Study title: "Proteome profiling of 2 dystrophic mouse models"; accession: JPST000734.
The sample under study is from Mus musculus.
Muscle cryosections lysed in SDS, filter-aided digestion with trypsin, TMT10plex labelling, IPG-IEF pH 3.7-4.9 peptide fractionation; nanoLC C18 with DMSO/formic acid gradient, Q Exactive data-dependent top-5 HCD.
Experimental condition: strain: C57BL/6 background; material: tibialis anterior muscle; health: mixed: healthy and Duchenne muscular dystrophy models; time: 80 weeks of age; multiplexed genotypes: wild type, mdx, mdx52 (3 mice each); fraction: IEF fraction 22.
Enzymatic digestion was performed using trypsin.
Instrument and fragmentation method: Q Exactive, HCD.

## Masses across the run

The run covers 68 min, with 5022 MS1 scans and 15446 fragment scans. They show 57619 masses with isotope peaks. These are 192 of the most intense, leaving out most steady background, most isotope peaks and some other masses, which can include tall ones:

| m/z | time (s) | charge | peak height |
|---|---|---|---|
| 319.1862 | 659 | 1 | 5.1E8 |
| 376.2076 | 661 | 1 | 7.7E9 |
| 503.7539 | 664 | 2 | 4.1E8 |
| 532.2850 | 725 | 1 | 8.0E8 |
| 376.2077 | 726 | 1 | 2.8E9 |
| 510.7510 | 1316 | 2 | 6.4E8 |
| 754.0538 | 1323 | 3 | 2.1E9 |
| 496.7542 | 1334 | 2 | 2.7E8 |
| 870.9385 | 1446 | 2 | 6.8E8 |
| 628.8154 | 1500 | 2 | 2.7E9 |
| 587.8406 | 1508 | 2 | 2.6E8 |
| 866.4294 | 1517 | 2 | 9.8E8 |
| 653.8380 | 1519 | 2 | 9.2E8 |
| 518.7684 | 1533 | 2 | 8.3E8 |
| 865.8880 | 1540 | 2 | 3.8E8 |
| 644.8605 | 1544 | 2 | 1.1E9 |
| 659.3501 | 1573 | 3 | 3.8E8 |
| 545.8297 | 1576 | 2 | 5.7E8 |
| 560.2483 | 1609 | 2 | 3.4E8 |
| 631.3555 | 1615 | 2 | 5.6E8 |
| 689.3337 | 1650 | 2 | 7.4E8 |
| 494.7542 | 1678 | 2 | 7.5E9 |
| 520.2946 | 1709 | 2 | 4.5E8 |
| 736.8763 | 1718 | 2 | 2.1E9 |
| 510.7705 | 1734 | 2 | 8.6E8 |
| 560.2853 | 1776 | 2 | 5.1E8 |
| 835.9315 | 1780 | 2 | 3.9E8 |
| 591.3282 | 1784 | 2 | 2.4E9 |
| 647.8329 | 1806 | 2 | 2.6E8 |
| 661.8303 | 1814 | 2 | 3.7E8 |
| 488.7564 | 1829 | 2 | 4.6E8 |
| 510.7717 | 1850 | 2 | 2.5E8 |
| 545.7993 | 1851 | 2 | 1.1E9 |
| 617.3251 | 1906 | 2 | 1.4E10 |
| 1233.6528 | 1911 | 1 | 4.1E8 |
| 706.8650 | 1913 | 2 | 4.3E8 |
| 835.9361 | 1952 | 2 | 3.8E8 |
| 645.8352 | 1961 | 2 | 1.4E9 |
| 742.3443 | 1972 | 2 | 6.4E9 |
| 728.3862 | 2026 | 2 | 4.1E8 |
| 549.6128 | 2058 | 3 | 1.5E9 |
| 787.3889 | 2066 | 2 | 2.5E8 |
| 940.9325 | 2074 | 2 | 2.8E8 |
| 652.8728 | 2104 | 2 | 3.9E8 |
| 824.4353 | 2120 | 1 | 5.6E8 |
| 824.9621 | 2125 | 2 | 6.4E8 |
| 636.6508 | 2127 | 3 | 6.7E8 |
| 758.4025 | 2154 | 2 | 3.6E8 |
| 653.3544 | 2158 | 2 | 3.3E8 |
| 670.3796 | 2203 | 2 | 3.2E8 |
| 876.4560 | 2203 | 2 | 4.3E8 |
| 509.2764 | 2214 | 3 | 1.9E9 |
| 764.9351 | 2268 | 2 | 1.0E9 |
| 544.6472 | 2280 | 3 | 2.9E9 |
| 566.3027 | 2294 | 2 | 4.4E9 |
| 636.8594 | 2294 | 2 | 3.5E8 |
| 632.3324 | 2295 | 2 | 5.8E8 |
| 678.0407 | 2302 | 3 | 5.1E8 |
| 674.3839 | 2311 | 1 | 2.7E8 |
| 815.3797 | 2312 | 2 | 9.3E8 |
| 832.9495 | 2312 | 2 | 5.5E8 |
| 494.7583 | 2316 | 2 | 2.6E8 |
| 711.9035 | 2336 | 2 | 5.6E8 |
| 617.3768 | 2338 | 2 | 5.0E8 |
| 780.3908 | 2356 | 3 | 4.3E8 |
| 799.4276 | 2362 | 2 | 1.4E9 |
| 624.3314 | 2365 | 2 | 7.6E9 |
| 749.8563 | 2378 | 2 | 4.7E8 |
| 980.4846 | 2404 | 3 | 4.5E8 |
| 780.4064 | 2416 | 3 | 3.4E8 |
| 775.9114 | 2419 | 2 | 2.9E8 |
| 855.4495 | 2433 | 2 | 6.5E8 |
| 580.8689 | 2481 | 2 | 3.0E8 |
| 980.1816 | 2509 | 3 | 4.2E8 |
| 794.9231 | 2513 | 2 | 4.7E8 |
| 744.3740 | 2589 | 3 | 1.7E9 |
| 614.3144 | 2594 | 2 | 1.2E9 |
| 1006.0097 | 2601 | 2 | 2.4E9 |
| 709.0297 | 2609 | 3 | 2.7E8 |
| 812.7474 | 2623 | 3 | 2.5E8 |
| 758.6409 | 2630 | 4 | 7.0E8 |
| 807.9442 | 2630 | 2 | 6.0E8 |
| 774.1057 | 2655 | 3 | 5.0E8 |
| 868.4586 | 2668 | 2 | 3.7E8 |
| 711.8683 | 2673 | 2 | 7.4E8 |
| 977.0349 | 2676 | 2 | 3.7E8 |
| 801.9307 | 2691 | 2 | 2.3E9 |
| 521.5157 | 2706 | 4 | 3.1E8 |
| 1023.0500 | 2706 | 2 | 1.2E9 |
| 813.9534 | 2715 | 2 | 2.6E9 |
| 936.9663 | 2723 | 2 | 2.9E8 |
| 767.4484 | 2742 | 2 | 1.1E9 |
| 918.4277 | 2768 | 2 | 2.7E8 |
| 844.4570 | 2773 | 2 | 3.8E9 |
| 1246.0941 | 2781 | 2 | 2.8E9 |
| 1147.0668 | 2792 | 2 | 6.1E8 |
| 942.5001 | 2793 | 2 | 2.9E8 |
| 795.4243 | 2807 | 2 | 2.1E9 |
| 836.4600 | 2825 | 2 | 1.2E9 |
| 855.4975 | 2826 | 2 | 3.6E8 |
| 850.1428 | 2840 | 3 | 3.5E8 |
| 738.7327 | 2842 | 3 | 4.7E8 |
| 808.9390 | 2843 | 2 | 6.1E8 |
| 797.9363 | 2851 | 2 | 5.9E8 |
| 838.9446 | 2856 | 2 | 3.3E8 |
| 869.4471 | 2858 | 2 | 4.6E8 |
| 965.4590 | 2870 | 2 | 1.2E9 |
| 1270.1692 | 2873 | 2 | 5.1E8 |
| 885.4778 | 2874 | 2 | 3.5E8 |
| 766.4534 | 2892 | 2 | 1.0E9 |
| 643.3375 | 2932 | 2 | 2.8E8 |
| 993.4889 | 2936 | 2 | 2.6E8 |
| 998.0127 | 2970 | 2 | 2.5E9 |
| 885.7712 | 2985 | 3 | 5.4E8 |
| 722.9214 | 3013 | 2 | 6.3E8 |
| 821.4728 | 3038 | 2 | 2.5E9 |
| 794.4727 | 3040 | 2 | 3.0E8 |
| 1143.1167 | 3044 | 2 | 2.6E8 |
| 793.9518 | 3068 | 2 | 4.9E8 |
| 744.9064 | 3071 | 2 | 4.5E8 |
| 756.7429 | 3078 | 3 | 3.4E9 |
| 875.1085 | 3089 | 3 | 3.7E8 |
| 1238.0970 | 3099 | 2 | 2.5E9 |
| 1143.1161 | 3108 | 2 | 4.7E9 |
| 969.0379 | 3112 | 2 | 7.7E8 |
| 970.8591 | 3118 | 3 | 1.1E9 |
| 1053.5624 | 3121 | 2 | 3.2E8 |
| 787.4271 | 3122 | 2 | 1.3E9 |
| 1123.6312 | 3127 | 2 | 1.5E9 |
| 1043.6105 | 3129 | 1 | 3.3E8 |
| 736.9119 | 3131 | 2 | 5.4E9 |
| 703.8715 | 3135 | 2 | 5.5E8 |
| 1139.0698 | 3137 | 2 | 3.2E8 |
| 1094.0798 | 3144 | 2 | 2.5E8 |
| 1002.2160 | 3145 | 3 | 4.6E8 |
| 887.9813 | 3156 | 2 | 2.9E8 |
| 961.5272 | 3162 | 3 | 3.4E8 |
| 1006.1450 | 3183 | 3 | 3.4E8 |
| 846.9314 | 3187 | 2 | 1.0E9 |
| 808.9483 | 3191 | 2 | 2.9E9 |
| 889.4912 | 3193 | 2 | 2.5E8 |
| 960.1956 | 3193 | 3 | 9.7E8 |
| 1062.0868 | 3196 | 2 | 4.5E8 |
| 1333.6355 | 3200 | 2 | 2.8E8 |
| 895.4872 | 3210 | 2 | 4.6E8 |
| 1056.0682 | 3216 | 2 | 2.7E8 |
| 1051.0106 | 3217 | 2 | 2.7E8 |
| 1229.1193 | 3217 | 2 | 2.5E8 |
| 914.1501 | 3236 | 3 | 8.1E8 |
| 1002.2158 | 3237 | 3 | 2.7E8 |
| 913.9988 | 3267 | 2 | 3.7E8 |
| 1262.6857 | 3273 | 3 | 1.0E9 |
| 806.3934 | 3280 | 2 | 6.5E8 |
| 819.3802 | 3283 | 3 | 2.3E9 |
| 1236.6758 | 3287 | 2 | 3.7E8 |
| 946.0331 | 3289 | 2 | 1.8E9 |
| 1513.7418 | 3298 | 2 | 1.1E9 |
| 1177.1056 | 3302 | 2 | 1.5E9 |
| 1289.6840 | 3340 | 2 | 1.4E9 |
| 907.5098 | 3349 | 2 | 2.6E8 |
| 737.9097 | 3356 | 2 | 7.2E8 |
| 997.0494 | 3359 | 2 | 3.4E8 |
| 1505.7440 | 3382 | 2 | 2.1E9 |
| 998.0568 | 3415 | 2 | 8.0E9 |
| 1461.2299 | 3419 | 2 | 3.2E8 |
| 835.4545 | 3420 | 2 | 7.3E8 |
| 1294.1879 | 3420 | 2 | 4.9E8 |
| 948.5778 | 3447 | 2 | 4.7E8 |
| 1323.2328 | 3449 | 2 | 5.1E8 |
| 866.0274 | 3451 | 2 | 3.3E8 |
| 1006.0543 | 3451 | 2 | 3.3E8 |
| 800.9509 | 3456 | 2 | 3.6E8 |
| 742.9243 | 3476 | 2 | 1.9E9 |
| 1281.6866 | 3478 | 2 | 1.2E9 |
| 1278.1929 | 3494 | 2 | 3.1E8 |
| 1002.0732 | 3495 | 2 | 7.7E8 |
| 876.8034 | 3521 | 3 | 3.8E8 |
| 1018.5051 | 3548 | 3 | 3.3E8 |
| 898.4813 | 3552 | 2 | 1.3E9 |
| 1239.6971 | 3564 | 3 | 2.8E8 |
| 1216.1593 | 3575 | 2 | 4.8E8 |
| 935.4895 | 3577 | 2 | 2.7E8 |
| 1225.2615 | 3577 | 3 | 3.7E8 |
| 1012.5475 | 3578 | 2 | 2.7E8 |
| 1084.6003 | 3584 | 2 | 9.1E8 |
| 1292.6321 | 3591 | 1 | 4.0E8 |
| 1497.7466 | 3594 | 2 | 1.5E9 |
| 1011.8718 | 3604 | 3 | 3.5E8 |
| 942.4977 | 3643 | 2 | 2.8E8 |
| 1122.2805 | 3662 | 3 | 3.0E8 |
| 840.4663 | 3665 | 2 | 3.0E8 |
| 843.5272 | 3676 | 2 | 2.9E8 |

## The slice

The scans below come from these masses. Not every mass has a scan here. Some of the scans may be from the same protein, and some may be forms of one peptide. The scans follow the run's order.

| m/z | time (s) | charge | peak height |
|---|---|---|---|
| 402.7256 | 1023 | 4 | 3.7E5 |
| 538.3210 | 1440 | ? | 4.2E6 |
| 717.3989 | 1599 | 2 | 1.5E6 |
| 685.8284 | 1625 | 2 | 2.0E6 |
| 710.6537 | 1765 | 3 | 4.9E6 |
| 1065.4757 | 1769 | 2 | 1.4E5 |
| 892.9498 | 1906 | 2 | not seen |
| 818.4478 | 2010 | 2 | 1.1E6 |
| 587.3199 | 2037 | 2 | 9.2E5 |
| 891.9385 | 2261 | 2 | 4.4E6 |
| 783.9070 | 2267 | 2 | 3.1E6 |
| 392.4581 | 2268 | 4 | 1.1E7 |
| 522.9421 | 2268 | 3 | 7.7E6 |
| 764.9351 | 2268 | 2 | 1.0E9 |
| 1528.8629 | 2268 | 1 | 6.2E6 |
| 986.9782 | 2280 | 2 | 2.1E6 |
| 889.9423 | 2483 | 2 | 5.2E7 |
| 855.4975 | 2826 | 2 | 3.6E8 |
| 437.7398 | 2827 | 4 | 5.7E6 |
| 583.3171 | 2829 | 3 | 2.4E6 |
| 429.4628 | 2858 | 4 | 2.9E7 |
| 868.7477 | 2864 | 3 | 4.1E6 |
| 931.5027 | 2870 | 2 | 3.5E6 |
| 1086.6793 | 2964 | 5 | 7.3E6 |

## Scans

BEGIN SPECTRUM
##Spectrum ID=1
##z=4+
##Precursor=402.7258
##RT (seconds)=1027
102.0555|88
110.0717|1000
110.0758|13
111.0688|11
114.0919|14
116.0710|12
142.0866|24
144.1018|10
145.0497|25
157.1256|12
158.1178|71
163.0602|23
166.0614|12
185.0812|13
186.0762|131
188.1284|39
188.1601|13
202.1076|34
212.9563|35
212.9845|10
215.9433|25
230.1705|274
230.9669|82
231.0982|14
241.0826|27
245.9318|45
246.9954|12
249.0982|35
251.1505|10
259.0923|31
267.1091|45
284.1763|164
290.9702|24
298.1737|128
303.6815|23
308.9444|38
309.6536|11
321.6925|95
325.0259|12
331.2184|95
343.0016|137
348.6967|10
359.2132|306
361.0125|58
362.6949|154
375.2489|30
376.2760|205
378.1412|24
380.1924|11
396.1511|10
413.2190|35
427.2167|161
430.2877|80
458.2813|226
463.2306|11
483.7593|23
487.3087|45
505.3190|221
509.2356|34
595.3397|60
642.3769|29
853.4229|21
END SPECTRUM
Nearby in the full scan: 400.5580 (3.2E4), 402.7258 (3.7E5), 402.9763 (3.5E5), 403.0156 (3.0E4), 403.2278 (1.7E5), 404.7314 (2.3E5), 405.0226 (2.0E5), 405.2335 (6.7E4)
Fragment ions: 376.2760 y1 +K(+229.16) | 505.3190 y2 +E | 642.3769 y3 +H | 321.6925 y3²⁺ | 359.2132 b1 +(+229.16)-E | 458.2813 b2 +V | 595.3397 b3 +H | 298.1737 b3²⁺ | 362.6949 b4²⁺ +E | 853.4229 b5 +E | 427.2167 b5²⁺ | 483.7593 b6²⁺ +L | 487.3087 y2-H2O | 331.2184 a1 | 430.2877 a2 | 231.0982 int(EE-CO) | 241.0826 int(EE-H2O) | 249.0982 int(HE-H2O) | 251.1505 int(LH) | 259.0923 int(EE) | 267.1091 int(HE) | 378.1412 int(HEE-H2O) | 380.1924 int(ELH) | 396.1511 int(HEE) | 509.2356 int(HEEL) | 102.0555 Imm-E | 110.0717 Imm-H | 230.1705 intact tag
Best match: (+229.16)-EVHEELHEK(+229.16) (confidence 99%)

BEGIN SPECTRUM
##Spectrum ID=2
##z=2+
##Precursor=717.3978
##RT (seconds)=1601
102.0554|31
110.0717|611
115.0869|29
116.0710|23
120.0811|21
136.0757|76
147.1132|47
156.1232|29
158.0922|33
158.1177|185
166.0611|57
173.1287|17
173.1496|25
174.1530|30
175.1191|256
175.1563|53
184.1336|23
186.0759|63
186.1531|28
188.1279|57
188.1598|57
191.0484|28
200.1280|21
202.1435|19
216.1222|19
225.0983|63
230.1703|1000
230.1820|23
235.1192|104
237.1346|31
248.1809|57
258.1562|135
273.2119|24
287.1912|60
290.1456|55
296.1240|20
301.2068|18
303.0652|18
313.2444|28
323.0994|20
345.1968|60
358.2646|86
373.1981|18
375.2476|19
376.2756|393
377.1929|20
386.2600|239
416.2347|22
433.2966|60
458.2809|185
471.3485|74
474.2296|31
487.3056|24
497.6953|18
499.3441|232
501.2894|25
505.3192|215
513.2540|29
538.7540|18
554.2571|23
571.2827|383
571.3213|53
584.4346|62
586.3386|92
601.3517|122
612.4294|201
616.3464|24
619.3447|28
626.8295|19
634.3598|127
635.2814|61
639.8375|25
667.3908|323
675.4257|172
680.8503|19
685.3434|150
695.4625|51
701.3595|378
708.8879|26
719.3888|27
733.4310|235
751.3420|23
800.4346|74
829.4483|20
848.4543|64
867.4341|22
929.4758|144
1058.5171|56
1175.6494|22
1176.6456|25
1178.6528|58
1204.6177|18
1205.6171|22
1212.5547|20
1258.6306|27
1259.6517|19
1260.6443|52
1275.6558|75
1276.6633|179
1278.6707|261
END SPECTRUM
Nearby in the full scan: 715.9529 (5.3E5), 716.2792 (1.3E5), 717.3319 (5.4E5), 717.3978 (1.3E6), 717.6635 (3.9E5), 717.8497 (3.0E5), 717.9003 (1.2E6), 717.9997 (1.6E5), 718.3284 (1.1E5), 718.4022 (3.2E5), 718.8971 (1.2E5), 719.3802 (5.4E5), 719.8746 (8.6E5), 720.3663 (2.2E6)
Fragment ions: 376.2756 y1 +K(+229.16) | 505.3192 y2 +E | 634.3598 y3 +E | 733.4310 y4 +V | 848.4543 y5 +D | 458.2809 b1 +(+229.16)-K(+100.02) | 586.3386 b2 +Q | 701.3595 b3 +D | 800.4346 b4 +V | 929.4758 b5 +E | 1058.5171 b6 +E | 358.2646 y1-H2O | 487.3056 y2-H2O | 616.3464 y3-H2O | 708.8879 precursor-NH3²⁺ | 102.0554 Imm-E | 230.1703 intact tag
Best match: (+229.16)-K(+100.02)QDVEEK(+229.16) (confidence 90%)

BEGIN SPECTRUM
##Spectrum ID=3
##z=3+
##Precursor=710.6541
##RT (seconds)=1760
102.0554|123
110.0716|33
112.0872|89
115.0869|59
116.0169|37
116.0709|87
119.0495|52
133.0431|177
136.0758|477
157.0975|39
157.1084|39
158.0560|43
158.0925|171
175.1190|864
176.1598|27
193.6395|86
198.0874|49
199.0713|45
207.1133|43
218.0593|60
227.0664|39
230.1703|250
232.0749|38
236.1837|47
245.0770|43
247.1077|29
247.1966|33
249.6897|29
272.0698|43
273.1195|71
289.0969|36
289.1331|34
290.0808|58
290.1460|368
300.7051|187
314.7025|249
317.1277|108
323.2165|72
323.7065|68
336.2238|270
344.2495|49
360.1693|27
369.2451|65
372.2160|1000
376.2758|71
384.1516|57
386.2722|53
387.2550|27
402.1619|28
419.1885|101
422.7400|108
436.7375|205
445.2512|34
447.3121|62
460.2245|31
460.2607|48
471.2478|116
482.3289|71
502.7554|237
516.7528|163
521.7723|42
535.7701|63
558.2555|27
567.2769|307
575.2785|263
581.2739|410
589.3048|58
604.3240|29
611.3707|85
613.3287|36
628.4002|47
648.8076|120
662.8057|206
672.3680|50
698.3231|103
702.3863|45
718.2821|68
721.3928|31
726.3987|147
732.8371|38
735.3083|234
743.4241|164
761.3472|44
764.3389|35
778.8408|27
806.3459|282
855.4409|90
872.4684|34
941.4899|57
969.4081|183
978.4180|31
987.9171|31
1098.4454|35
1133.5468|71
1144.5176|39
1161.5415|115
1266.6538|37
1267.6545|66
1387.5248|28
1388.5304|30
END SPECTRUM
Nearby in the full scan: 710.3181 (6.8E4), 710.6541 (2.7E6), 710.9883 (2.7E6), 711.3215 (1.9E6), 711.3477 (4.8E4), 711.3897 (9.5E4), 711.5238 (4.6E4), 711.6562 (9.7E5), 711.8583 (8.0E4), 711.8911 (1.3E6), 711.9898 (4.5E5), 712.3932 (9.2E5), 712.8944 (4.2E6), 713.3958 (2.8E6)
Fragment ions: 175.1190 y1 +R | 290.1460 y2 +D | 419.1885 y3 +E | 575.2785 y5 +GV | 735.3083 y6 +C(+57.02) | 806.3459 y7 +A | 969.4081 y8 +Y | 1098.4454 y9 +E | 1387.5248 y11 +EC(+57.02) | 386.2722 b1 +(+229.16)-R | 193.6395 b1²⁺ | 628.4002 b3 +LE | 314.7025 b3²⁺ | 743.4241 b4 +D | 372.2160 b4²⁺ | 872.4684 b5 +E | 436.7375 b5²⁺ | 516.7528 b6²⁺ +C(+57.02) | 1161.5415 b7 +E | 581.2739 b7²⁺ | 662.8057 b8²⁺ +Y | 698.3231 b9²⁺ +A | 978.4180 b14²⁺ | 157.1084 y1-H2O | 158.0925 y1-NH3 | 273.1195 y2-NH3 | 402.1619 y3-NH3 | 558.2555 y5-NH3 | 718.2821 y6-NH3 | 482.3289 b2-NH3 | 611.3707 b3-NH3 | 726.3987 b4-NH3 | 855.4409 b5-NH3 | 1144.5176 b7-NH3 | 1133.5468 a7 | 157.0975 int(GV) | 218.0593 int(C(+57.02)G) | 227.0664 int(ED-H2O) | 232.0749 int(AC(+57.02)) | 245.0770 int(ED) | 272.0698 int(EC(+57.02)-H2O) | 289.0969 int(AC(+57.02)G) | 290.0808 int(EC(+57.02)) | 317.1277 int(C(+57.02)GV) | 102.0554 Imm-E | 112.0872 Imm-R-NH3 | 133.0431 Imm-C(cam) | 136.0758 Imm-Y | 230.1703 intact tag | 1388.5304 y11+i
Best match: (+229.16)-RLEDEC(+57.02)EYAC(+57.02)GVEDR (confidence 99%)

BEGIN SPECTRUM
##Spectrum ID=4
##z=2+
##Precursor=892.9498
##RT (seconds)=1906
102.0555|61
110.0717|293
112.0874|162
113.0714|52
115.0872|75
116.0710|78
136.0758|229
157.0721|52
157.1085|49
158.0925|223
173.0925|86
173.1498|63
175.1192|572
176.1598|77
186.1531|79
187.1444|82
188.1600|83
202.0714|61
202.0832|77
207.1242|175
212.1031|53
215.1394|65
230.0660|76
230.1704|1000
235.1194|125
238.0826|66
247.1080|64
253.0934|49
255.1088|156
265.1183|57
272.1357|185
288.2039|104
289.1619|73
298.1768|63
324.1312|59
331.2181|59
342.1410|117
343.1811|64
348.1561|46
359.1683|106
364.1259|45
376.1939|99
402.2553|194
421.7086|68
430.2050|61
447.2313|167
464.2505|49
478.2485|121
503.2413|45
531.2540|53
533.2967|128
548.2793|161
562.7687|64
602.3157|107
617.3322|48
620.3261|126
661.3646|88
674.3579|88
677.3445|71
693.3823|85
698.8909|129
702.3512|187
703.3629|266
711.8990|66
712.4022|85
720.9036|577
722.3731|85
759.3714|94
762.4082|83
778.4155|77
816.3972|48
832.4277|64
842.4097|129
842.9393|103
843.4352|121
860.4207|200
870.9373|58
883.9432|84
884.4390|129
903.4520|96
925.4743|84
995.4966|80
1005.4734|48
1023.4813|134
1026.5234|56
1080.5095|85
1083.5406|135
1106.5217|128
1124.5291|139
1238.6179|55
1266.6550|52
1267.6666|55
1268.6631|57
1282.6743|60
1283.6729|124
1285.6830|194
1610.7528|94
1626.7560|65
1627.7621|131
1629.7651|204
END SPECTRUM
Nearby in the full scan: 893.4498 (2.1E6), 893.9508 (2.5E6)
Fragment ions: 175.1192 y1 +R | 289.1619 y2 +N | 376.1939 y3 +S | 447.2313 y4 +A | 548.2793 y5 +T | 661.3646 y6 +I | 762.4082 y7 +T | 925.4743 y8 +Y | 1026.5234 y9 +T | 1083.5406 y10 +G | 702.3512 b3 +(+229.16)-EDK(+100.02) | 759.3714 b4 +G | 860.4207 b5 +T | 1023.4813 b6 +Y | 1124.5291 b7 +T | 562.7687 b7²⁺ | 157.1085 y1-H2O | 158.0925 y1-NH3 | 272.1357 y2-NH3 | 359.1683 y3-NH3 | 430.2050 y4-NH3 | 531.2540 y5-NH3 | 842.4097 b5-H2O | 1005.4734 b6-H2O | 503.2413 b6-H2O²⁺ | 1106.5217 b7-H2O | 331.2181 a1 | 674.3579 a3 | 832.4277 a5 | 883.9432 precursor-H2O²⁺ | 884.4390 precursor-NH3²⁺ | 102.0555 Imm-E | 112.0874 Imm-R-NH3 | 136.0758 Imm-Y | 230.1704 intact tag
Best match: (+229.16)-EDK(+100.02)GTYTITASNR (confidence 90%)

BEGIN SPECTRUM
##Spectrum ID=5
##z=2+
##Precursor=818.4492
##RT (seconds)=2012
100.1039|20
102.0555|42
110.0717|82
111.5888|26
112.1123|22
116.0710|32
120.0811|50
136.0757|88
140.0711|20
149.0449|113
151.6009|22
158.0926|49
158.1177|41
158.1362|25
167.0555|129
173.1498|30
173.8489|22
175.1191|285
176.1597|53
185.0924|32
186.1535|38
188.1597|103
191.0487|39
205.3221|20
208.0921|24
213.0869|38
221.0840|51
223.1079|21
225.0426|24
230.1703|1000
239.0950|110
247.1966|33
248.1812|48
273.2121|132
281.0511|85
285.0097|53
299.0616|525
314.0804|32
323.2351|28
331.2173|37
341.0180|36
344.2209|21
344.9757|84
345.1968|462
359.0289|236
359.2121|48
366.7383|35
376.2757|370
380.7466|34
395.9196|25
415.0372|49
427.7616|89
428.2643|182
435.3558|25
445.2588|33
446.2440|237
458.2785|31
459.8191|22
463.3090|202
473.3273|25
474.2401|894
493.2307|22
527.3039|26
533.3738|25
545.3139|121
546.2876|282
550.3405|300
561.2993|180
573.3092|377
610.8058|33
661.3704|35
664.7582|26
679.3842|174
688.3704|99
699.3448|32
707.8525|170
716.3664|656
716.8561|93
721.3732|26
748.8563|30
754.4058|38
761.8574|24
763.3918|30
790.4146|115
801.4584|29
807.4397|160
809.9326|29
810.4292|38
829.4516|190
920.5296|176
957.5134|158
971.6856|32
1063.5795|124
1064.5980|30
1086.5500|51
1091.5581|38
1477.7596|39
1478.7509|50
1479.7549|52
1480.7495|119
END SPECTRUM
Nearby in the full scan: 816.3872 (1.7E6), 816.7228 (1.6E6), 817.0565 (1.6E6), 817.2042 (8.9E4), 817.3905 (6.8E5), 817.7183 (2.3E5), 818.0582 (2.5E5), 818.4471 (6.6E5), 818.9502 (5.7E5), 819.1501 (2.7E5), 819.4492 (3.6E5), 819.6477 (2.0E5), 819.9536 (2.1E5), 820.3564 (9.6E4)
Fragment ions: 376.2757 y1 +K(+229.16) | 463.3090 y2 +S | 550.3405 y3 +S | 679.3842 y4 +E | 807.4397 y5 +Q | 920.5296 y6 +I | 1063.5795 y7 +E(+14.02) | 345.1968 b1 +(+229.16)-D | 474.2401 b2 +E | 573.3092 b3 +V | 716.3664 b4 +E(+14.02) | 829.4516 b5 +I | 957.5134 b6 +Q | 1086.5500 b7 +E | 661.3704 y4-H2O | 790.4146 y5-NH3 | 446.2440 a2 | 545.3139 a3 | 688.3704 a4 | 801.4584 a5 | 809.9326 precursor-NH3²⁺ | 102.0555 Imm-E | 230.1703 intact tag | 810.4292 precursor-NH3²⁺+i
Best match: (+229.16)-DEVE(+14.02)IQESSK(+229.16) (confidence 90%)

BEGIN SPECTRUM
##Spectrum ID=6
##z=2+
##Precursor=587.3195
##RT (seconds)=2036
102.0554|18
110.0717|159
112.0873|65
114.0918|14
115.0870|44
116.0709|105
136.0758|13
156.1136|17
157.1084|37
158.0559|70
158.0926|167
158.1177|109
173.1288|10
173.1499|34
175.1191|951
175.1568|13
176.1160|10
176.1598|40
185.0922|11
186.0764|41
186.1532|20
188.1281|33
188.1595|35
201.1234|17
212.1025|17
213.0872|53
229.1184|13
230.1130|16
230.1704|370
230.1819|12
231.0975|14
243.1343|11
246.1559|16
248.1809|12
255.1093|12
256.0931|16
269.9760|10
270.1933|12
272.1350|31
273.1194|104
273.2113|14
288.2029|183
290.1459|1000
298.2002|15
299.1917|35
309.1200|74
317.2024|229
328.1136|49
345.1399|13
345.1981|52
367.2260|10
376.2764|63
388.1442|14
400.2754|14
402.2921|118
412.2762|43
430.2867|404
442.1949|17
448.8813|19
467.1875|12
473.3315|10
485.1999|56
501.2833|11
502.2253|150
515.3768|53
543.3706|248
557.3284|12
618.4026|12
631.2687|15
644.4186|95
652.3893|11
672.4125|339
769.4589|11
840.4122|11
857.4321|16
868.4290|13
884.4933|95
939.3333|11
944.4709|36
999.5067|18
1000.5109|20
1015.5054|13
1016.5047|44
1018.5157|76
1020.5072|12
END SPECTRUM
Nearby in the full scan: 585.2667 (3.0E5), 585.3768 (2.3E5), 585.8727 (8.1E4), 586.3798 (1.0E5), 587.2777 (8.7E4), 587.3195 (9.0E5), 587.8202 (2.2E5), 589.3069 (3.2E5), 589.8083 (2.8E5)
Fragment ions: 175.1191 y1 +R | 290.1459 y2 +D | 502.2253 y4 +PD | 631.2687 y5 +E | 857.4321 y7 +LL | 317.2024 b1 +(+229.16)-S | 430.2867 b2 +L | 543.3706 b3 +L | 672.4125 b4 +E | 769.4589 b5 +P | 884.4933 b6 +D | 157.1084 y1-H2O | 158.0926 y1-NH3 | 272.1350 y2-H2O | 273.1194 y2-NH3 | 388.1442 y3-NH3 | 485.1999 y4-NH3 | 840.4122 y7-NH3 | 412.2762 b2-H2O | 402.2921 a2 | 515.3768 a3 | 644.4186 a4 | 185.0922 int(PD-CO) | 213.0872 int(PD) | 243.1343 int(LE) | 328.1136 int(PDD) | 102.0554 Imm-E | 112.0873 Imm-R-NH3 | 230.1704 intact tag
Best match: (+229.16)-SLLEPDDR (confidence 99%)

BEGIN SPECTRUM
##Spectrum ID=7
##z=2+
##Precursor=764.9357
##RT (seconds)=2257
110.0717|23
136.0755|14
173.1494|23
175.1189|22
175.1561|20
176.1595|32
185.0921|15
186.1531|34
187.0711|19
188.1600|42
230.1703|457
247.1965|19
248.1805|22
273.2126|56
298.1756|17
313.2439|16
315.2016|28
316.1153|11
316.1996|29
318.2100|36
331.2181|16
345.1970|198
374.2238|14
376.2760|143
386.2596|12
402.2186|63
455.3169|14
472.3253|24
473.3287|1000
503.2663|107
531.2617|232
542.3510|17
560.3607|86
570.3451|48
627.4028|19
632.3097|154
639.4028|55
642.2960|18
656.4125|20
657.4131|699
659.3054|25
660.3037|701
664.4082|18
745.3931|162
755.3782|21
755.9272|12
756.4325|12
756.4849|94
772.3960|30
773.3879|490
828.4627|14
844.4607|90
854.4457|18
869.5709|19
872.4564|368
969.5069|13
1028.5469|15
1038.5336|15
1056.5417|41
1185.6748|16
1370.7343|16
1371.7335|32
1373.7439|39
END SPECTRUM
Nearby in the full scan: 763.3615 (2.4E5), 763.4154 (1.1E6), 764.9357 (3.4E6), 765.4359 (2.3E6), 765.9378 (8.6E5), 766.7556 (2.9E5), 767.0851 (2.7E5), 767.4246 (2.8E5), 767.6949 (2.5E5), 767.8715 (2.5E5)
Fragment ions: 376.2760 y1 +K(+229.16) | 473.3287 y2 +P | 560.3607 y3 +S | 657.4131 y4 +P | 756.4849 y5 +V | 869.5709 y6 +I | 345.1970 b1 +(+229.16)-D | 402.2186 b2 +G | 531.2617 b3 +E | 660.3037 b4 +E | 773.3879 b5 +I | 872.4564 b6 +V | 969.5069 b7 +P | 1056.5417 b8 +S | 455.3169 y2-H2O | 542.3510 y3-H2O | 639.4028 y4-H2O | 642.2960 b4-H2O | 755.3782 b5-H2O | 854.4457 b6-H2O | 1038.5336 b8-H2O | 374.2238 a2 | 503.2663 a3 | 632.3097 a4 | 745.3931 a5 | 844.4607 a6 | 1028.5469 a8 | 755.9272 precursor-H2O²⁺ | 185.0921 int(PS) | 187.0711 int(GE) | 316.1153 int(GEE) | 230.1703 intact tag | 756.4325 precursor-H2O²⁺+i
Best match: (+229.16)-DGEEIVPSPK(+229.16) (confidence 99%)

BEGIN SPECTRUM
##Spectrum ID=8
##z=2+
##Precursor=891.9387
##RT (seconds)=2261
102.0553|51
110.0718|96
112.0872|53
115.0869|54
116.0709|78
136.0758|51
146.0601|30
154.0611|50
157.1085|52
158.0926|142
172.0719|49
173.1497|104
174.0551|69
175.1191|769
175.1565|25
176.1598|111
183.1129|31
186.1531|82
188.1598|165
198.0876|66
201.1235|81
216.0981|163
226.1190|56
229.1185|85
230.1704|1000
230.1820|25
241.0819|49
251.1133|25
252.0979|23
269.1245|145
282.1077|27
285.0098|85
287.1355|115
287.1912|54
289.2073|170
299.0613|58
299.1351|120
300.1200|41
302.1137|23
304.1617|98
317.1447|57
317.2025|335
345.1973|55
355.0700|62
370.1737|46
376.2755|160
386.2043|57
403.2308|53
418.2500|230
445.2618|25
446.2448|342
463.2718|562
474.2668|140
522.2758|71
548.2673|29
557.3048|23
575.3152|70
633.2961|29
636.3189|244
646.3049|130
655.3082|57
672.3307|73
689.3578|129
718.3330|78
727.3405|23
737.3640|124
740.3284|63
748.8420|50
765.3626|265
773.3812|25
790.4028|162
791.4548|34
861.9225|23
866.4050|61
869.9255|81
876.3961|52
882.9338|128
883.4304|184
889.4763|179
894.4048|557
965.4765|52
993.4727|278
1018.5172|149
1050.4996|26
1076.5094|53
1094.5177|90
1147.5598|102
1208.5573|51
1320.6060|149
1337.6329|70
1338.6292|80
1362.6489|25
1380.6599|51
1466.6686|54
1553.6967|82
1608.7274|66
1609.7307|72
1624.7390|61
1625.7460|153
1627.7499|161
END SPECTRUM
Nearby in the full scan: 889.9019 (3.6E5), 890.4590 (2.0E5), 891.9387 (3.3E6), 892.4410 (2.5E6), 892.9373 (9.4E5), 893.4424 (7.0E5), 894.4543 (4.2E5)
Fragment ions: 175.1191 y1 +R | 304.1617 y2 +E | 403.2308 y3 +V | 474.2668 y4 +A | 575.3152 y5 +T | 689.3578 y6 +N | 790.4028 y7 +T | 889.4763 y8 +V | 1018.5172 y9 +E | 1147.5598 y10 +E | 1337.6329 y11 +W(+3.99) | 1466.6686 y12 +E | 317.2025 b1 +(+229.16)-S | 446.2448 b2 +E | 636.3189 b3 +W(+3.99) | 765.3626 b4 +E | 894.4048 b5 +E | 993.4727 b6 +V | 1094.5177 b7 +T | 1208.5573 b8 +N | 1380.6599 b10 +TA | 157.1085 y1-H2O | 158.0926 y1-NH3 | 287.1355 y2-NH3 | 386.2043 y3-NH3 | 557.3048 y5-H2O | 672.3307 y6-NH3 | 773.3812 y7-NH3 | 1320.6060 y11-NH3 | 876.3961 b5-H2O | 1076.5094 b7-H2O | 1362.6489 b10-H2O | 289.2073 a1 | 418.2500 a2 | 737.3640 a4 | 866.4050 a5 | 965.4765 a6 | 882.9338 precursor-H2O²⁺ | 883.4304 precursor-NH3²⁺ | 183.1129 int(VT-H2O) | 198.0876 int(TN-H2O) | 201.1235 int(VT) | 216.0981 int(TN) | 229.1185 int(EV) | 299.1351 int(TNT-H2O) | 317.1447 int(TNT) | 102.0553 Imm-E | 112.0872 Imm-R-NH3 | 230.1704 intact tag | 1338.6292 y11+i
Best match: (+229.16)-SEW(+3.99)EEVTNTAVER (confidence 90%)

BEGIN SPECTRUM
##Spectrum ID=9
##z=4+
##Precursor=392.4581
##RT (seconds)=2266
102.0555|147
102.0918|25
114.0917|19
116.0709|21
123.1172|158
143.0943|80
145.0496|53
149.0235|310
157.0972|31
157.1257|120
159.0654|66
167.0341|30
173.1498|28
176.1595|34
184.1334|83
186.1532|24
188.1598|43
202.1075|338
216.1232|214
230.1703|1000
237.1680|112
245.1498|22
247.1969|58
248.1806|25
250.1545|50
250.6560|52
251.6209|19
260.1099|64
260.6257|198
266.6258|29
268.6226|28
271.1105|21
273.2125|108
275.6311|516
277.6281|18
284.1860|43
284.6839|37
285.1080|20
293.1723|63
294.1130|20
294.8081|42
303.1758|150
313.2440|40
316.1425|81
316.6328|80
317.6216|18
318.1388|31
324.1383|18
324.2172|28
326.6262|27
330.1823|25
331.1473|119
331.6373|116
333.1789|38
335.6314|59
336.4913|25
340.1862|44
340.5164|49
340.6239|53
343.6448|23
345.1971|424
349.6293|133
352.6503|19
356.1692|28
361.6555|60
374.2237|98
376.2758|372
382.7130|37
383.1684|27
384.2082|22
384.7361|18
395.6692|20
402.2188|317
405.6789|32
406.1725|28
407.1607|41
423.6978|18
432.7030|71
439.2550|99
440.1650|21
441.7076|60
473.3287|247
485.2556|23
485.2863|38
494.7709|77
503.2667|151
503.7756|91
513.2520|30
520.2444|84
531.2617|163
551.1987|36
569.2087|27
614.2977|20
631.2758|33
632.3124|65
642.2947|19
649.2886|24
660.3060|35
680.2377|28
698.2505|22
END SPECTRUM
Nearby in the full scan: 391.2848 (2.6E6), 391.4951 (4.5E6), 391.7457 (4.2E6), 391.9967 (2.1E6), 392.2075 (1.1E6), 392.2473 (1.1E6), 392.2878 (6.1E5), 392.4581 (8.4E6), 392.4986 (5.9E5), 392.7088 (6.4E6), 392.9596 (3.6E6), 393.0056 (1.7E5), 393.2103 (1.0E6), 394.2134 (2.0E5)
Against scan 7, the neutral mass is about 37.95 Da heavier. Shared peaks include scan 7's b1, b2, y1 and y2. Shifted by that mass: scan 7's b3 to 569.2087, b4 to 698.2505.
Fragment ions: 376.2758 y1 +K(+229.16) | 473.3287 y2 +P | 237.1680 y2²⁺ | 345.1971 b1 +(+229.16)-D | 402.2188 b2 +G | 569.2087 b3 +E(+37.95) | 698.2505 b4 +E | 384.2082 b2-H2O | 551.1987 b3-H2O | 680.2377 b4-H2O | 374.2237 a2 | 102.0555 Imm-E | 230.1703 intact tag
Best match: (+229.16)-DGEEIVPSPK(+229.16) + a calcium ion in place of two protons (+37.947 Da) (site open) (confidence 90%)

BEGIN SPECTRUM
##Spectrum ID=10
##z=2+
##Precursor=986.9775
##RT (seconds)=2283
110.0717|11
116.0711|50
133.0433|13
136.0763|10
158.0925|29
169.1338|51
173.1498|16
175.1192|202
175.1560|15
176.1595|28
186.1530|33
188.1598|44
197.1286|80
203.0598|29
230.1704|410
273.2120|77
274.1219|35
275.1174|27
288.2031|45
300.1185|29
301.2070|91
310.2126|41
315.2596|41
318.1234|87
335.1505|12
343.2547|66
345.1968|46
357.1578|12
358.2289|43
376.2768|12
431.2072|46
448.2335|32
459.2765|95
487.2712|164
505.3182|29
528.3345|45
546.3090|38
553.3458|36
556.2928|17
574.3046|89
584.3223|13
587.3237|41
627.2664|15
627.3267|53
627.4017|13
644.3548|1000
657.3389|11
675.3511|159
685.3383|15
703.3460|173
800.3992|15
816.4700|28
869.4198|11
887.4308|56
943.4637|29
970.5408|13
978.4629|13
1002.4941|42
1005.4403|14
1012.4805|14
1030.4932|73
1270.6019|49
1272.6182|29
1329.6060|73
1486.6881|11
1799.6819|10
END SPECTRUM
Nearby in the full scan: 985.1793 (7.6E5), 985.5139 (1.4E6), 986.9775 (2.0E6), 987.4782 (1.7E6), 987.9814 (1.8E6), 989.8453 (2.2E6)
Fragment ions: 175.1192 y1 +R | 335.1505 y2 +C(+57.02) | 448.2335 y3 +L | 644.3548 y5 +PV | 943.4637 y8 +PSD | 1270.6019 y11 +PSE(+14.02) | 1486.6881 y13 +SE | 301.2070 b1 +(+229.16)-A | 358.2289 b2 +G | 487.2712 b3 +E | 574.3046 b4 +S | 703.3460 b5 +E | 800.3992 b6 +P | 887.4308 b7 +S | 1030.4932 b8 +E(+14.02) | 1329.6060 b11 +PSD | 158.0925 y1-NH3 | 318.1234 y2-NH3 | 431.2072 y3-NH3 | 627.3267 y5-NH3 | 556.2928 b4-H2O | 685.3383 b5-H2O | 869.4198 b7-H2O | 1012.4805 b8-H2O | 273.2120 a1 | 459.2765 a3 | 546.3090 a4 | 675.3511 a5 | 1002.4941 a8 | 978.4629 precursor-NH3²⁺ | 169.1338 int(PV-CO) | 197.1286 int(PV) | 274.1219 int(LC(+57.02)) | 300.1185 int(PSD) | 310.2126 int(PVL) | 627.2664 int(PSE(+14.02)PSD) | 133.0433 Imm-C(cam) | 230.1704 intact tag
Best match: (+229.16)-AGESEPSE(+14.02)PSDPVLC(+57.02)R (confidence 90%)

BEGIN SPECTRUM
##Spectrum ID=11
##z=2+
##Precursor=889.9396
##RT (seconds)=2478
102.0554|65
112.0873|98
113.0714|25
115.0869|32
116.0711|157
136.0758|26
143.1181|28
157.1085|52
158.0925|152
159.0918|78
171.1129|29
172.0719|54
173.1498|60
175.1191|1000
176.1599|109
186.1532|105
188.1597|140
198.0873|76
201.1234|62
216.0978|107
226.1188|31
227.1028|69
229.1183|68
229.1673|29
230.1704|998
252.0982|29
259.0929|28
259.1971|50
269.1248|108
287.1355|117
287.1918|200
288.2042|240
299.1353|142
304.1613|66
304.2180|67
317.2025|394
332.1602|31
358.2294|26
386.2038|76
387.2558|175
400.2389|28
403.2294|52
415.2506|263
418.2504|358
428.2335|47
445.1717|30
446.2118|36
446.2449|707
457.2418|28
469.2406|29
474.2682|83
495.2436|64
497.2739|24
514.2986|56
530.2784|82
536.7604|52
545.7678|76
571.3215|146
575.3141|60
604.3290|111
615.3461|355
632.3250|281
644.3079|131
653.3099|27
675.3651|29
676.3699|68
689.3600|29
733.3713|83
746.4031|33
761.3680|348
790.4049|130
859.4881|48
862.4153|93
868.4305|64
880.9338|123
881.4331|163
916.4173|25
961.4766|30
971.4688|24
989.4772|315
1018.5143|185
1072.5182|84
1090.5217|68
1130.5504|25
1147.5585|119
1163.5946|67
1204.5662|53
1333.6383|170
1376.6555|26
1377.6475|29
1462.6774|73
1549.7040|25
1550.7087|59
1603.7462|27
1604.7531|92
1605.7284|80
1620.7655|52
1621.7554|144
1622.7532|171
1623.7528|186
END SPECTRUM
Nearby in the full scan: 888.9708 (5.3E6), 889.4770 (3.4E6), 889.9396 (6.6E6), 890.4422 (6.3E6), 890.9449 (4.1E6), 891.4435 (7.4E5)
Relative to scan 8, this peptide measures about 4.00 Da lighter. The peaks in common include scan 8's y2, y3, y4, y5, y6, y7, y9 and y10. Moved by the same mass: scan 8's b3 to 632.3250, b4 to 761.3680, b6 to 989.4772, b7 to 1090.5217, b8 to 1204.5662.
Fragment ions: 175.1191 y1 +R | 304.1613 y2 +E | 403.2294 y3 +V | 474.2682 y4 +A | 575.3141 y5 +T | 689.3600 y6 +N | 790.4049 y7 +T | 1018.5143 y9 +EV | 1147.5585 y10 +E | 1333.6383 y11 +W | 1462.6774 y12 +E | 317.2025 b1 +(+229.16)-S | 446.2449 b2 +E | 632.3250 b3 +W | 761.3680 b4 +E | 989.4772 b6 +EV | 1090.5217 b7 +T | 1204.5662 b8 +N | 1376.6555 b10 +TA | 1604.7531 b12 +VE | 157.1085 y1-H2O | 158.0925 y1-NH3 | 287.1355 y2-NH3 | 386.2038 y3-NH3 | 457.2418 y4-NH3 | 428.2335 b2-H2O | 971.4688 b6-H2O | 1072.5182 b7-H2O | 418.2504 a2 | 604.3290 a3 | 733.3713 a4 | 961.4766 a6 | 880.9338 precursor-H2O²⁺ | 881.4331 precursor-NH3²⁺ | 143.1181 int(AV-CO) | 171.1129 int(AV) | 198.0873 int(TN-H2O) | 201.1234 int(VT) | 216.0978 int(TN) | 229.1183 int(EV) | 259.0929 int(EE) | 445.1717 int(EWE) | 102.0554 Imm-E | 112.0873 Imm-R-NH3 | 159.0918 Imm-W | 230.1704 intact tag | 1377.6475 b10+i
Best match: (+229.16)-SEWEEVTNTAVER (confidence 99%)
Probably co-isolated: (+229.16)-GQPYAITSDTPELR, charge 2, m/z 888.97; its peaks: 288.2042 y2 | 415.2506 b2 | 514.2986 y4 | 615.3461 y5 | 675.3651 b4 | 746.4031 b5 | 859.4881 b6

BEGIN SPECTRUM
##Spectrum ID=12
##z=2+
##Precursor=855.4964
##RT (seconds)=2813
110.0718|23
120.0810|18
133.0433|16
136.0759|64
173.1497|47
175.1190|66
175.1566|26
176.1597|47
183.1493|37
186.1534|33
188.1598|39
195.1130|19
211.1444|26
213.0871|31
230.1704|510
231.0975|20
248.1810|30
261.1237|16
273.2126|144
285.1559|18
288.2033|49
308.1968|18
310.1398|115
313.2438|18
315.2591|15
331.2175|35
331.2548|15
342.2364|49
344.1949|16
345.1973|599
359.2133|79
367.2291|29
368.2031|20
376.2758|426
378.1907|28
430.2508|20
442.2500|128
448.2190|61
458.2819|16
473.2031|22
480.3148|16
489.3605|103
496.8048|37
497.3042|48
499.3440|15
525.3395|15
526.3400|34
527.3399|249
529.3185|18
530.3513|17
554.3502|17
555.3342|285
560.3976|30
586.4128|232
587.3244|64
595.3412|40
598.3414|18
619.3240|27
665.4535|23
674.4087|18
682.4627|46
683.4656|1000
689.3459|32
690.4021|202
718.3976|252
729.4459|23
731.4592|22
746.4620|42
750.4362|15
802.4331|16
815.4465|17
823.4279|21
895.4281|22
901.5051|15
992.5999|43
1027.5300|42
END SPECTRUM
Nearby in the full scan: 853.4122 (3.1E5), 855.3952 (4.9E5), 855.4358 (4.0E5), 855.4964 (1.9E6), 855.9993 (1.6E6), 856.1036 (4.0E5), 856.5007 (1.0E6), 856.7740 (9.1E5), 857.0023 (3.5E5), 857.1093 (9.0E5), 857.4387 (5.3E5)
Fragment ions: 376.2758 y1 +K(+229.16) | 489.3605 y2 +I | 586.4128 y3 +P | 683.4656 y4 +P | 992.5999 y7 +PPD | 496.8048 y7²⁺ | 345.1973 b1 +(+229.16)-D | 442.2500 b2 +P | 555.3342 b3 +I | 718.3976 b4 +Y | 815.4465 b5 +P | 1027.5300 b7 +PD | 665.4535 y4-H2O | 527.3399 a3 | 690.4021 a4 | 183.1493 int(PI-CO) | 195.1130 int(PP) | 211.1444 int(PI) | 213.0871 int(PD) | 261.1237 int(YP) | 308.1968 int(PPI) | 310.1398 int(PPD) | 473.2031 int(YPPD) | 136.0759 Imm-Y | 230.1704 intact tag
Best match: (+229.16)-DPIYPPDPPIK(+229.16) (confidence 99%)

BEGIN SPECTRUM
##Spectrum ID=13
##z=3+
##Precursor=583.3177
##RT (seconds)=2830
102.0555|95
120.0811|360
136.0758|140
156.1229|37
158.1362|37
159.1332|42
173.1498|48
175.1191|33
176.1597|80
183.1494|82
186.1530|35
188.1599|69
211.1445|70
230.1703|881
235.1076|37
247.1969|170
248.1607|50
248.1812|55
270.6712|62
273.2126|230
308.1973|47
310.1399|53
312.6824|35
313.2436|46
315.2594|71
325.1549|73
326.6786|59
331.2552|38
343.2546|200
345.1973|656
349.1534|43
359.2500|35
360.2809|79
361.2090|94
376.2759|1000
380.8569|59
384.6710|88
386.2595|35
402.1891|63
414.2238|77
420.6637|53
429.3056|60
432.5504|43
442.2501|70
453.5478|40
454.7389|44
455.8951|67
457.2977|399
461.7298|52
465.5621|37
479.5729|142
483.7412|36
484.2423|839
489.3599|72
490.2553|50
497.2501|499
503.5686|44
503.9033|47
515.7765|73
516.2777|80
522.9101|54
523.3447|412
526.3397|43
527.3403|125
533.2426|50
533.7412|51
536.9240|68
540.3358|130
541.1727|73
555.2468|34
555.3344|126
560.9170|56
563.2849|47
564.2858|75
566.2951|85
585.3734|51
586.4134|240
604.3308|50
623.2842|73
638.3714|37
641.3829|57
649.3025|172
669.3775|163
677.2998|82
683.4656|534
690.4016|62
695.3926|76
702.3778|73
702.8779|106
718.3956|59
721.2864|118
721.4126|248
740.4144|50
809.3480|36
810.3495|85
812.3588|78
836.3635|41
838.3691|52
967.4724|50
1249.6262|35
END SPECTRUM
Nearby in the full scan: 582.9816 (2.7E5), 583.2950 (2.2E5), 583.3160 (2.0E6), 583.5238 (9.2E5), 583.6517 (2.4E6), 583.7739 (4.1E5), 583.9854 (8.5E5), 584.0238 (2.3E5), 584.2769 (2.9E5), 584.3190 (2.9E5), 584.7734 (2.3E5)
Relative to scan 12, this peptide measures about 37.95 Da heavier. Shared peaks include that scan's b1, b2, b3, b4, y1, y2, y3 and y4. Shifted by that mass, divided by the ion's charge: that scan's y7²⁺ to 515.7765.
Fragment ions: 376.2759 y1 +K(+229.16) | 489.3599 y2 +I | 586.4134 y3 +P | 683.4656 y4 +P | 515.7765 y7²⁺ +PPD(+37.95) | 702.3778 y10²⁺ +PIY | 345.1973 b1 +(+229.16)-D | 442.2501 b2 +P | 555.3344 b3 +I | 718.3956 b4 +Y | 359.2500 y1-NH3 | 527.3403 a3 | 690.4016 a4 | 308.1973 int(PPI) | 721.2864 int(PIYPPD(+37.95)) | 136.0758 Imm-Y | 230.1703 intact tag | 516.2777 y7²⁺+i | 702.8779 y10²⁺+i
Best match: (+229.16)-DPIYPPDPPIK(+229.16) and a calcium ion in place of two protons (+37.947 Da), position not fixed by the fragments (confidence 90%)

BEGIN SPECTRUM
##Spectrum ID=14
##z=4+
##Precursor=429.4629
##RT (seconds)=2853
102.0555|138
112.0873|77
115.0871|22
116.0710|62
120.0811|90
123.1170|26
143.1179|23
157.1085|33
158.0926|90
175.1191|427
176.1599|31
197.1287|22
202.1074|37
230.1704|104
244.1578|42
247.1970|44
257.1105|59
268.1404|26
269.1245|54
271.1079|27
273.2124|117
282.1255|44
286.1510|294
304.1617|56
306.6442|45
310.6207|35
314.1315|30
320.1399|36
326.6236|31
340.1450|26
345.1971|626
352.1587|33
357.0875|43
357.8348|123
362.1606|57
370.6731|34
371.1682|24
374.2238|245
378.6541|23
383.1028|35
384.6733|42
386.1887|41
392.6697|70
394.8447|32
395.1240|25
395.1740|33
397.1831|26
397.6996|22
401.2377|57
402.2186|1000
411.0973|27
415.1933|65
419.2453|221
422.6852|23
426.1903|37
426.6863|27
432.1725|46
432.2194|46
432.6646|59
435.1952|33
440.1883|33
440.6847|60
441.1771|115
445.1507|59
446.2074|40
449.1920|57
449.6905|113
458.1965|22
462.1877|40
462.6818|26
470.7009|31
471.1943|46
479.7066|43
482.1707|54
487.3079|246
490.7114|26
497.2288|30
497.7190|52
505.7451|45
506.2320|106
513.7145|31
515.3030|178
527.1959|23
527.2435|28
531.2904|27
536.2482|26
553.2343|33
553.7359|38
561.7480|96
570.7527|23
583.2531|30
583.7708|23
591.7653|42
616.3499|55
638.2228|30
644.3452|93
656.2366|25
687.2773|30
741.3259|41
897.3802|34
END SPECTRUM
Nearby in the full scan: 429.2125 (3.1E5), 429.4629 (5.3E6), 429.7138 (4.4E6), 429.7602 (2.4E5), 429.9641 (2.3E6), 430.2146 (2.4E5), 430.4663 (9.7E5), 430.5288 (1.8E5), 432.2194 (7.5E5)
Fragment ions: none
Best match: not identified

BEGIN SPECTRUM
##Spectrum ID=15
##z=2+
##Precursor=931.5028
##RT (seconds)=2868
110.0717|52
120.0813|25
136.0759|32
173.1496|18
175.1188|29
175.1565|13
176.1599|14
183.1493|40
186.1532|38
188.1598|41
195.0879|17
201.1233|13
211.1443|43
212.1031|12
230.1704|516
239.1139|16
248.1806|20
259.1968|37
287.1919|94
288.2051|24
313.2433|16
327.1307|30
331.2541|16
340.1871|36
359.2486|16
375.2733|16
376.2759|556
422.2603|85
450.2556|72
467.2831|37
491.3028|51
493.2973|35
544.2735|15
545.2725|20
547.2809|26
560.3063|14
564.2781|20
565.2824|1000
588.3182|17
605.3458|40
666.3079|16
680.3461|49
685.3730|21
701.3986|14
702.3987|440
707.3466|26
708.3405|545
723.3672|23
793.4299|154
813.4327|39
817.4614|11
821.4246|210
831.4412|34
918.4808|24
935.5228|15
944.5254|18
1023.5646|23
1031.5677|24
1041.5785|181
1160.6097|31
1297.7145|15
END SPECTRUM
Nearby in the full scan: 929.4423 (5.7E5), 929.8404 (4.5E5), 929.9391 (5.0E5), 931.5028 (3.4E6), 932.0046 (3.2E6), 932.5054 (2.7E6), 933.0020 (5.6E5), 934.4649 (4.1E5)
Fragment ions: 376.2759 y1 +K(+229.16) | 491.3028 y2 +D | 605.3458 y3 +N | 702.3987 y4 +P | 831.4412 y5 +E | 944.5254 y6 +L | 1041.5785 y7 +P | 1297.7145 y9 +E(+14.02)I | 287.1919 b1 +(+229.16)-G | 450.2556 b2 +Y | 565.2824 b3 +D | 708.3405 b4 +E(+14.02) | 821.4246 b5 +I | 918.4808 b6 +P | 1031.5677 b7 +L | 1160.6097 b8 +E | 359.2486 y1-NH3 | 588.3182 y3-NH3 | 685.3730 y4-NH3 | 813.4327 y5-H2O | 1023.5646 y7-H2O | 259.1968 a1 | 422.2603 a2 | 680.3461 a4 | 793.4299 a5 | 183.1493 int(IP-CO) | 211.1443 int(IP) | 212.1031 int(PN) | 327.1307 int(PND) | 340.1871 int(PLE) | 467.2831 int(E(+14.02)IPL) | 666.3079 int(PLEPND) | 136.0759 Imm-Y | 230.1704 intact tag
Best match: (+229.16)-GYDE(+14.02)IPLEPNDK(+229.16) (confidence 90%)

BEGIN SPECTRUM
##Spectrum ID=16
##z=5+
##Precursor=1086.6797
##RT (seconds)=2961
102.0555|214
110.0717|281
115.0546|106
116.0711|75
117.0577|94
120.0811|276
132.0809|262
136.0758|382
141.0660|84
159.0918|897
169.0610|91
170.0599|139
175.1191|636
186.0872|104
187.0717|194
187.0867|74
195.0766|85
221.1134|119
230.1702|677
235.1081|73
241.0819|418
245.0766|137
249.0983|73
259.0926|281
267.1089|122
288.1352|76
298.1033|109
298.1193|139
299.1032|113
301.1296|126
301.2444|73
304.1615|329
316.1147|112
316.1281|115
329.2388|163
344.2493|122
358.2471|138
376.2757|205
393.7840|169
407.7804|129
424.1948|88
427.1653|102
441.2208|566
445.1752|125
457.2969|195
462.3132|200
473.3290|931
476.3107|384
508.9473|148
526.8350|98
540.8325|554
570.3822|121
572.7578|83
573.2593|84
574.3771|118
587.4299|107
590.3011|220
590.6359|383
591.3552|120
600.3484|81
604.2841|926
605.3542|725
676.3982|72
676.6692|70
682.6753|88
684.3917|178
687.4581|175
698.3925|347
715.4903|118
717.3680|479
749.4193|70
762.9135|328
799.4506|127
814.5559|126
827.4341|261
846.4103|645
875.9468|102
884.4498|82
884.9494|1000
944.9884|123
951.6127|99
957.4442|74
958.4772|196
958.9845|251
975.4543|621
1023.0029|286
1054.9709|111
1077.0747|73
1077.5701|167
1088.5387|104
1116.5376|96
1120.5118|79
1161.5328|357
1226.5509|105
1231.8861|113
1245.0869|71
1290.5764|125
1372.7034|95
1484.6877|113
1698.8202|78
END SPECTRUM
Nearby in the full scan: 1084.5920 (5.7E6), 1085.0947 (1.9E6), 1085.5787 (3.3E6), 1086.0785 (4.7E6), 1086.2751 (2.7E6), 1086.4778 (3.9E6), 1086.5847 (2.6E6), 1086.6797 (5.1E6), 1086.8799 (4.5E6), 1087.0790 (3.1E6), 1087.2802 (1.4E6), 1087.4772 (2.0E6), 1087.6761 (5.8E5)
Fragment ions: 175.1191 y1 +R | 304.1615 y2 +E | 441.2208 y3 +H | 221.1134 y3²⁺ | 604.2841 y4 +Y | 717.3680 y5 +I | 846.4103 y6 +E | 975.4543 y7 +E | 1161.5328 y8 +W | 1290.5764 y9 +E | 587.4299 b1 +(+229.16)-K(+229.16) | 715.4903 b2 +Q | 358.2471 b2²⁺ | 814.5559 b3 +V | 407.7804 b3²⁺ | 951.6127 b4 +H | 476.3107 b4²⁺ | 540.8325 b5²⁺ +E | 605.3542 b6²⁺ +E | 698.3925 b7²⁺ +W | 762.9135 b8²⁺ +E | 508.9473 b8³⁺ | 827.4341 b9²⁺ +E | 884.9494 b10²⁺ +D | 590.3011 b10³⁺ | 958.4772 b11²⁺ +F | 1023.0029 b12²⁺ +E | 424.1948 y3-NH3 | 957.4442 y7-H2O | 572.7578 y8-NH3²⁺ | 875.9468 b10-H2O²⁺ | 169.0610 int(EG-H2O) | 186.0872 int(GQ) | 187.0717 int(EG) | 241.0819 int(EE-H2O) | 245.0766 int(ED) | 249.0983 int(HE-H2O) | 259.0926 int(EE) | 267.1089 int(HE) | 288.1352 int(EW-CO) | 298.1033 int(EEG-H2O) | 298.1193 int(EW-H2O) | 301.1296 int(YH) | 316.1147 int(EEG) | 316.1281 int(EW) | 445.1752 int(EEW) | 102.0555 Imm-E | 110.0717 Imm-H | 120.0811 Imm-F | 136.0758 Imm-Y | 159.0918 Imm-W | 230.1702 intact tag | 573.2593 y8-NH3²⁺+i | 590.6359 b10³⁺+i | 958.9845 b11²⁺+i
Best match: (+229.16)-K(+229.16)QVHEEWEEDFEEGQEYYEREEGYDEGEEEWEEIYHER via the M+3 peak (confidence 98%)

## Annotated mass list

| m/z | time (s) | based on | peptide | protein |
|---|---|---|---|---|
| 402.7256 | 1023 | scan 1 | (+229.16)-EVHEELHEK(+229.16) | Ttn |
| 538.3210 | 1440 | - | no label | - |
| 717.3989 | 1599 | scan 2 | (+229.16)-K(+100.02)QDVEEK(+229.16) | a variant or close relative of Ttn |
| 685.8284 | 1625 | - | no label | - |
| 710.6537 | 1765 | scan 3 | (+229.16)-RLEDEC(+57.02)EYAC(+57.02)GVEDR | Ttn |
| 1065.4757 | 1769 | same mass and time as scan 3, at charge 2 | (+229.16)-RLEDEC(+57.02)EYAC(+57.02)GVEDR | Ttn |
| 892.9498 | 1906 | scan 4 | (+229.16)-EDK(+100.02)GTYTITASNR | Ttn |
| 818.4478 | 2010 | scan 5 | (+229.16)-DEVE(+14.02)IQESSK(+229.16) | Ttn |
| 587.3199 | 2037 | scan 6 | (+229.16)-SLLEPDDR | a variant or close relative of Ttn |
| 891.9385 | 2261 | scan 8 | (+229.16)-SEW(+3.99)EEVTNTAVER | Ttn |
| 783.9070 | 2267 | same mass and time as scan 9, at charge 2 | (+229.16)-DGEEIVPSPK(+229.16) plus a calcium ion in place of two protons (+37.947 Da), site not determined | Ttn |
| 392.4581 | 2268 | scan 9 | (+229.16)-DGEEIVPSPK(+229.16), carrying a calcium ion in place of two protons (+37.947 Da) at an undetermined site | Ttn |
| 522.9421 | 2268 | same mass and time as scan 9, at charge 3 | (+229.16)-DGEEIVPSPK(+229.16) with a calcium ion in place of two protons (+37.947 Da) (unlocalised) | Ttn |
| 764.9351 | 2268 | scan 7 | (+229.16)-DGEEIVPSPK(+229.16) | Ttn |
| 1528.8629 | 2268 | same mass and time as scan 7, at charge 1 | (+229.16)-DGEEIVPSPK(+229.16) | Ttn |
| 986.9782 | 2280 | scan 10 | (+229.16)-AGESEPSE(+14.02)PSDPVLC(+57.02)R | Ttn |
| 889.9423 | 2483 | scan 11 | (+229.16)-SEWEEVTNTAVER | Ttn |
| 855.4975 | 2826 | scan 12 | (+229.16)-DPIYPPDPPIK(+229.16) | Ttn |
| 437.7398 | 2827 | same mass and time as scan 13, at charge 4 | (+229.16)-DPIYPPDPPIK(+229.16) + a calcium ion in place of two protons (+37.947 Da) (site open) | Ttn |
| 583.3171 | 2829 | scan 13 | (+229.16)-DPIYPPDPPIK(+229.16) and a calcium ion in place of two protons (+37.947 Da), position not fixed by the fragments | Ttn |
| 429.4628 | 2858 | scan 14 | no label | - |
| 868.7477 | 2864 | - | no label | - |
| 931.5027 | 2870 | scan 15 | (+229.16)-GYDE(+14.02)IPLEPNDK(+229.16) | Ttn |
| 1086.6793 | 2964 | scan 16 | (+229.16)-K(+229.16)QVHEEWEEDFEEGQEYYEREEGYDEGEEEWEEIYHER via the M+3 peak | Ttn |

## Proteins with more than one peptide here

- Scans 1, 2, 3, 4, 5, 6, 7, 8, 9, 10, 11, 12, 13, 15 and 16: 12 peptides of Titin (Ttn, A2ASS6) or of its close relatives.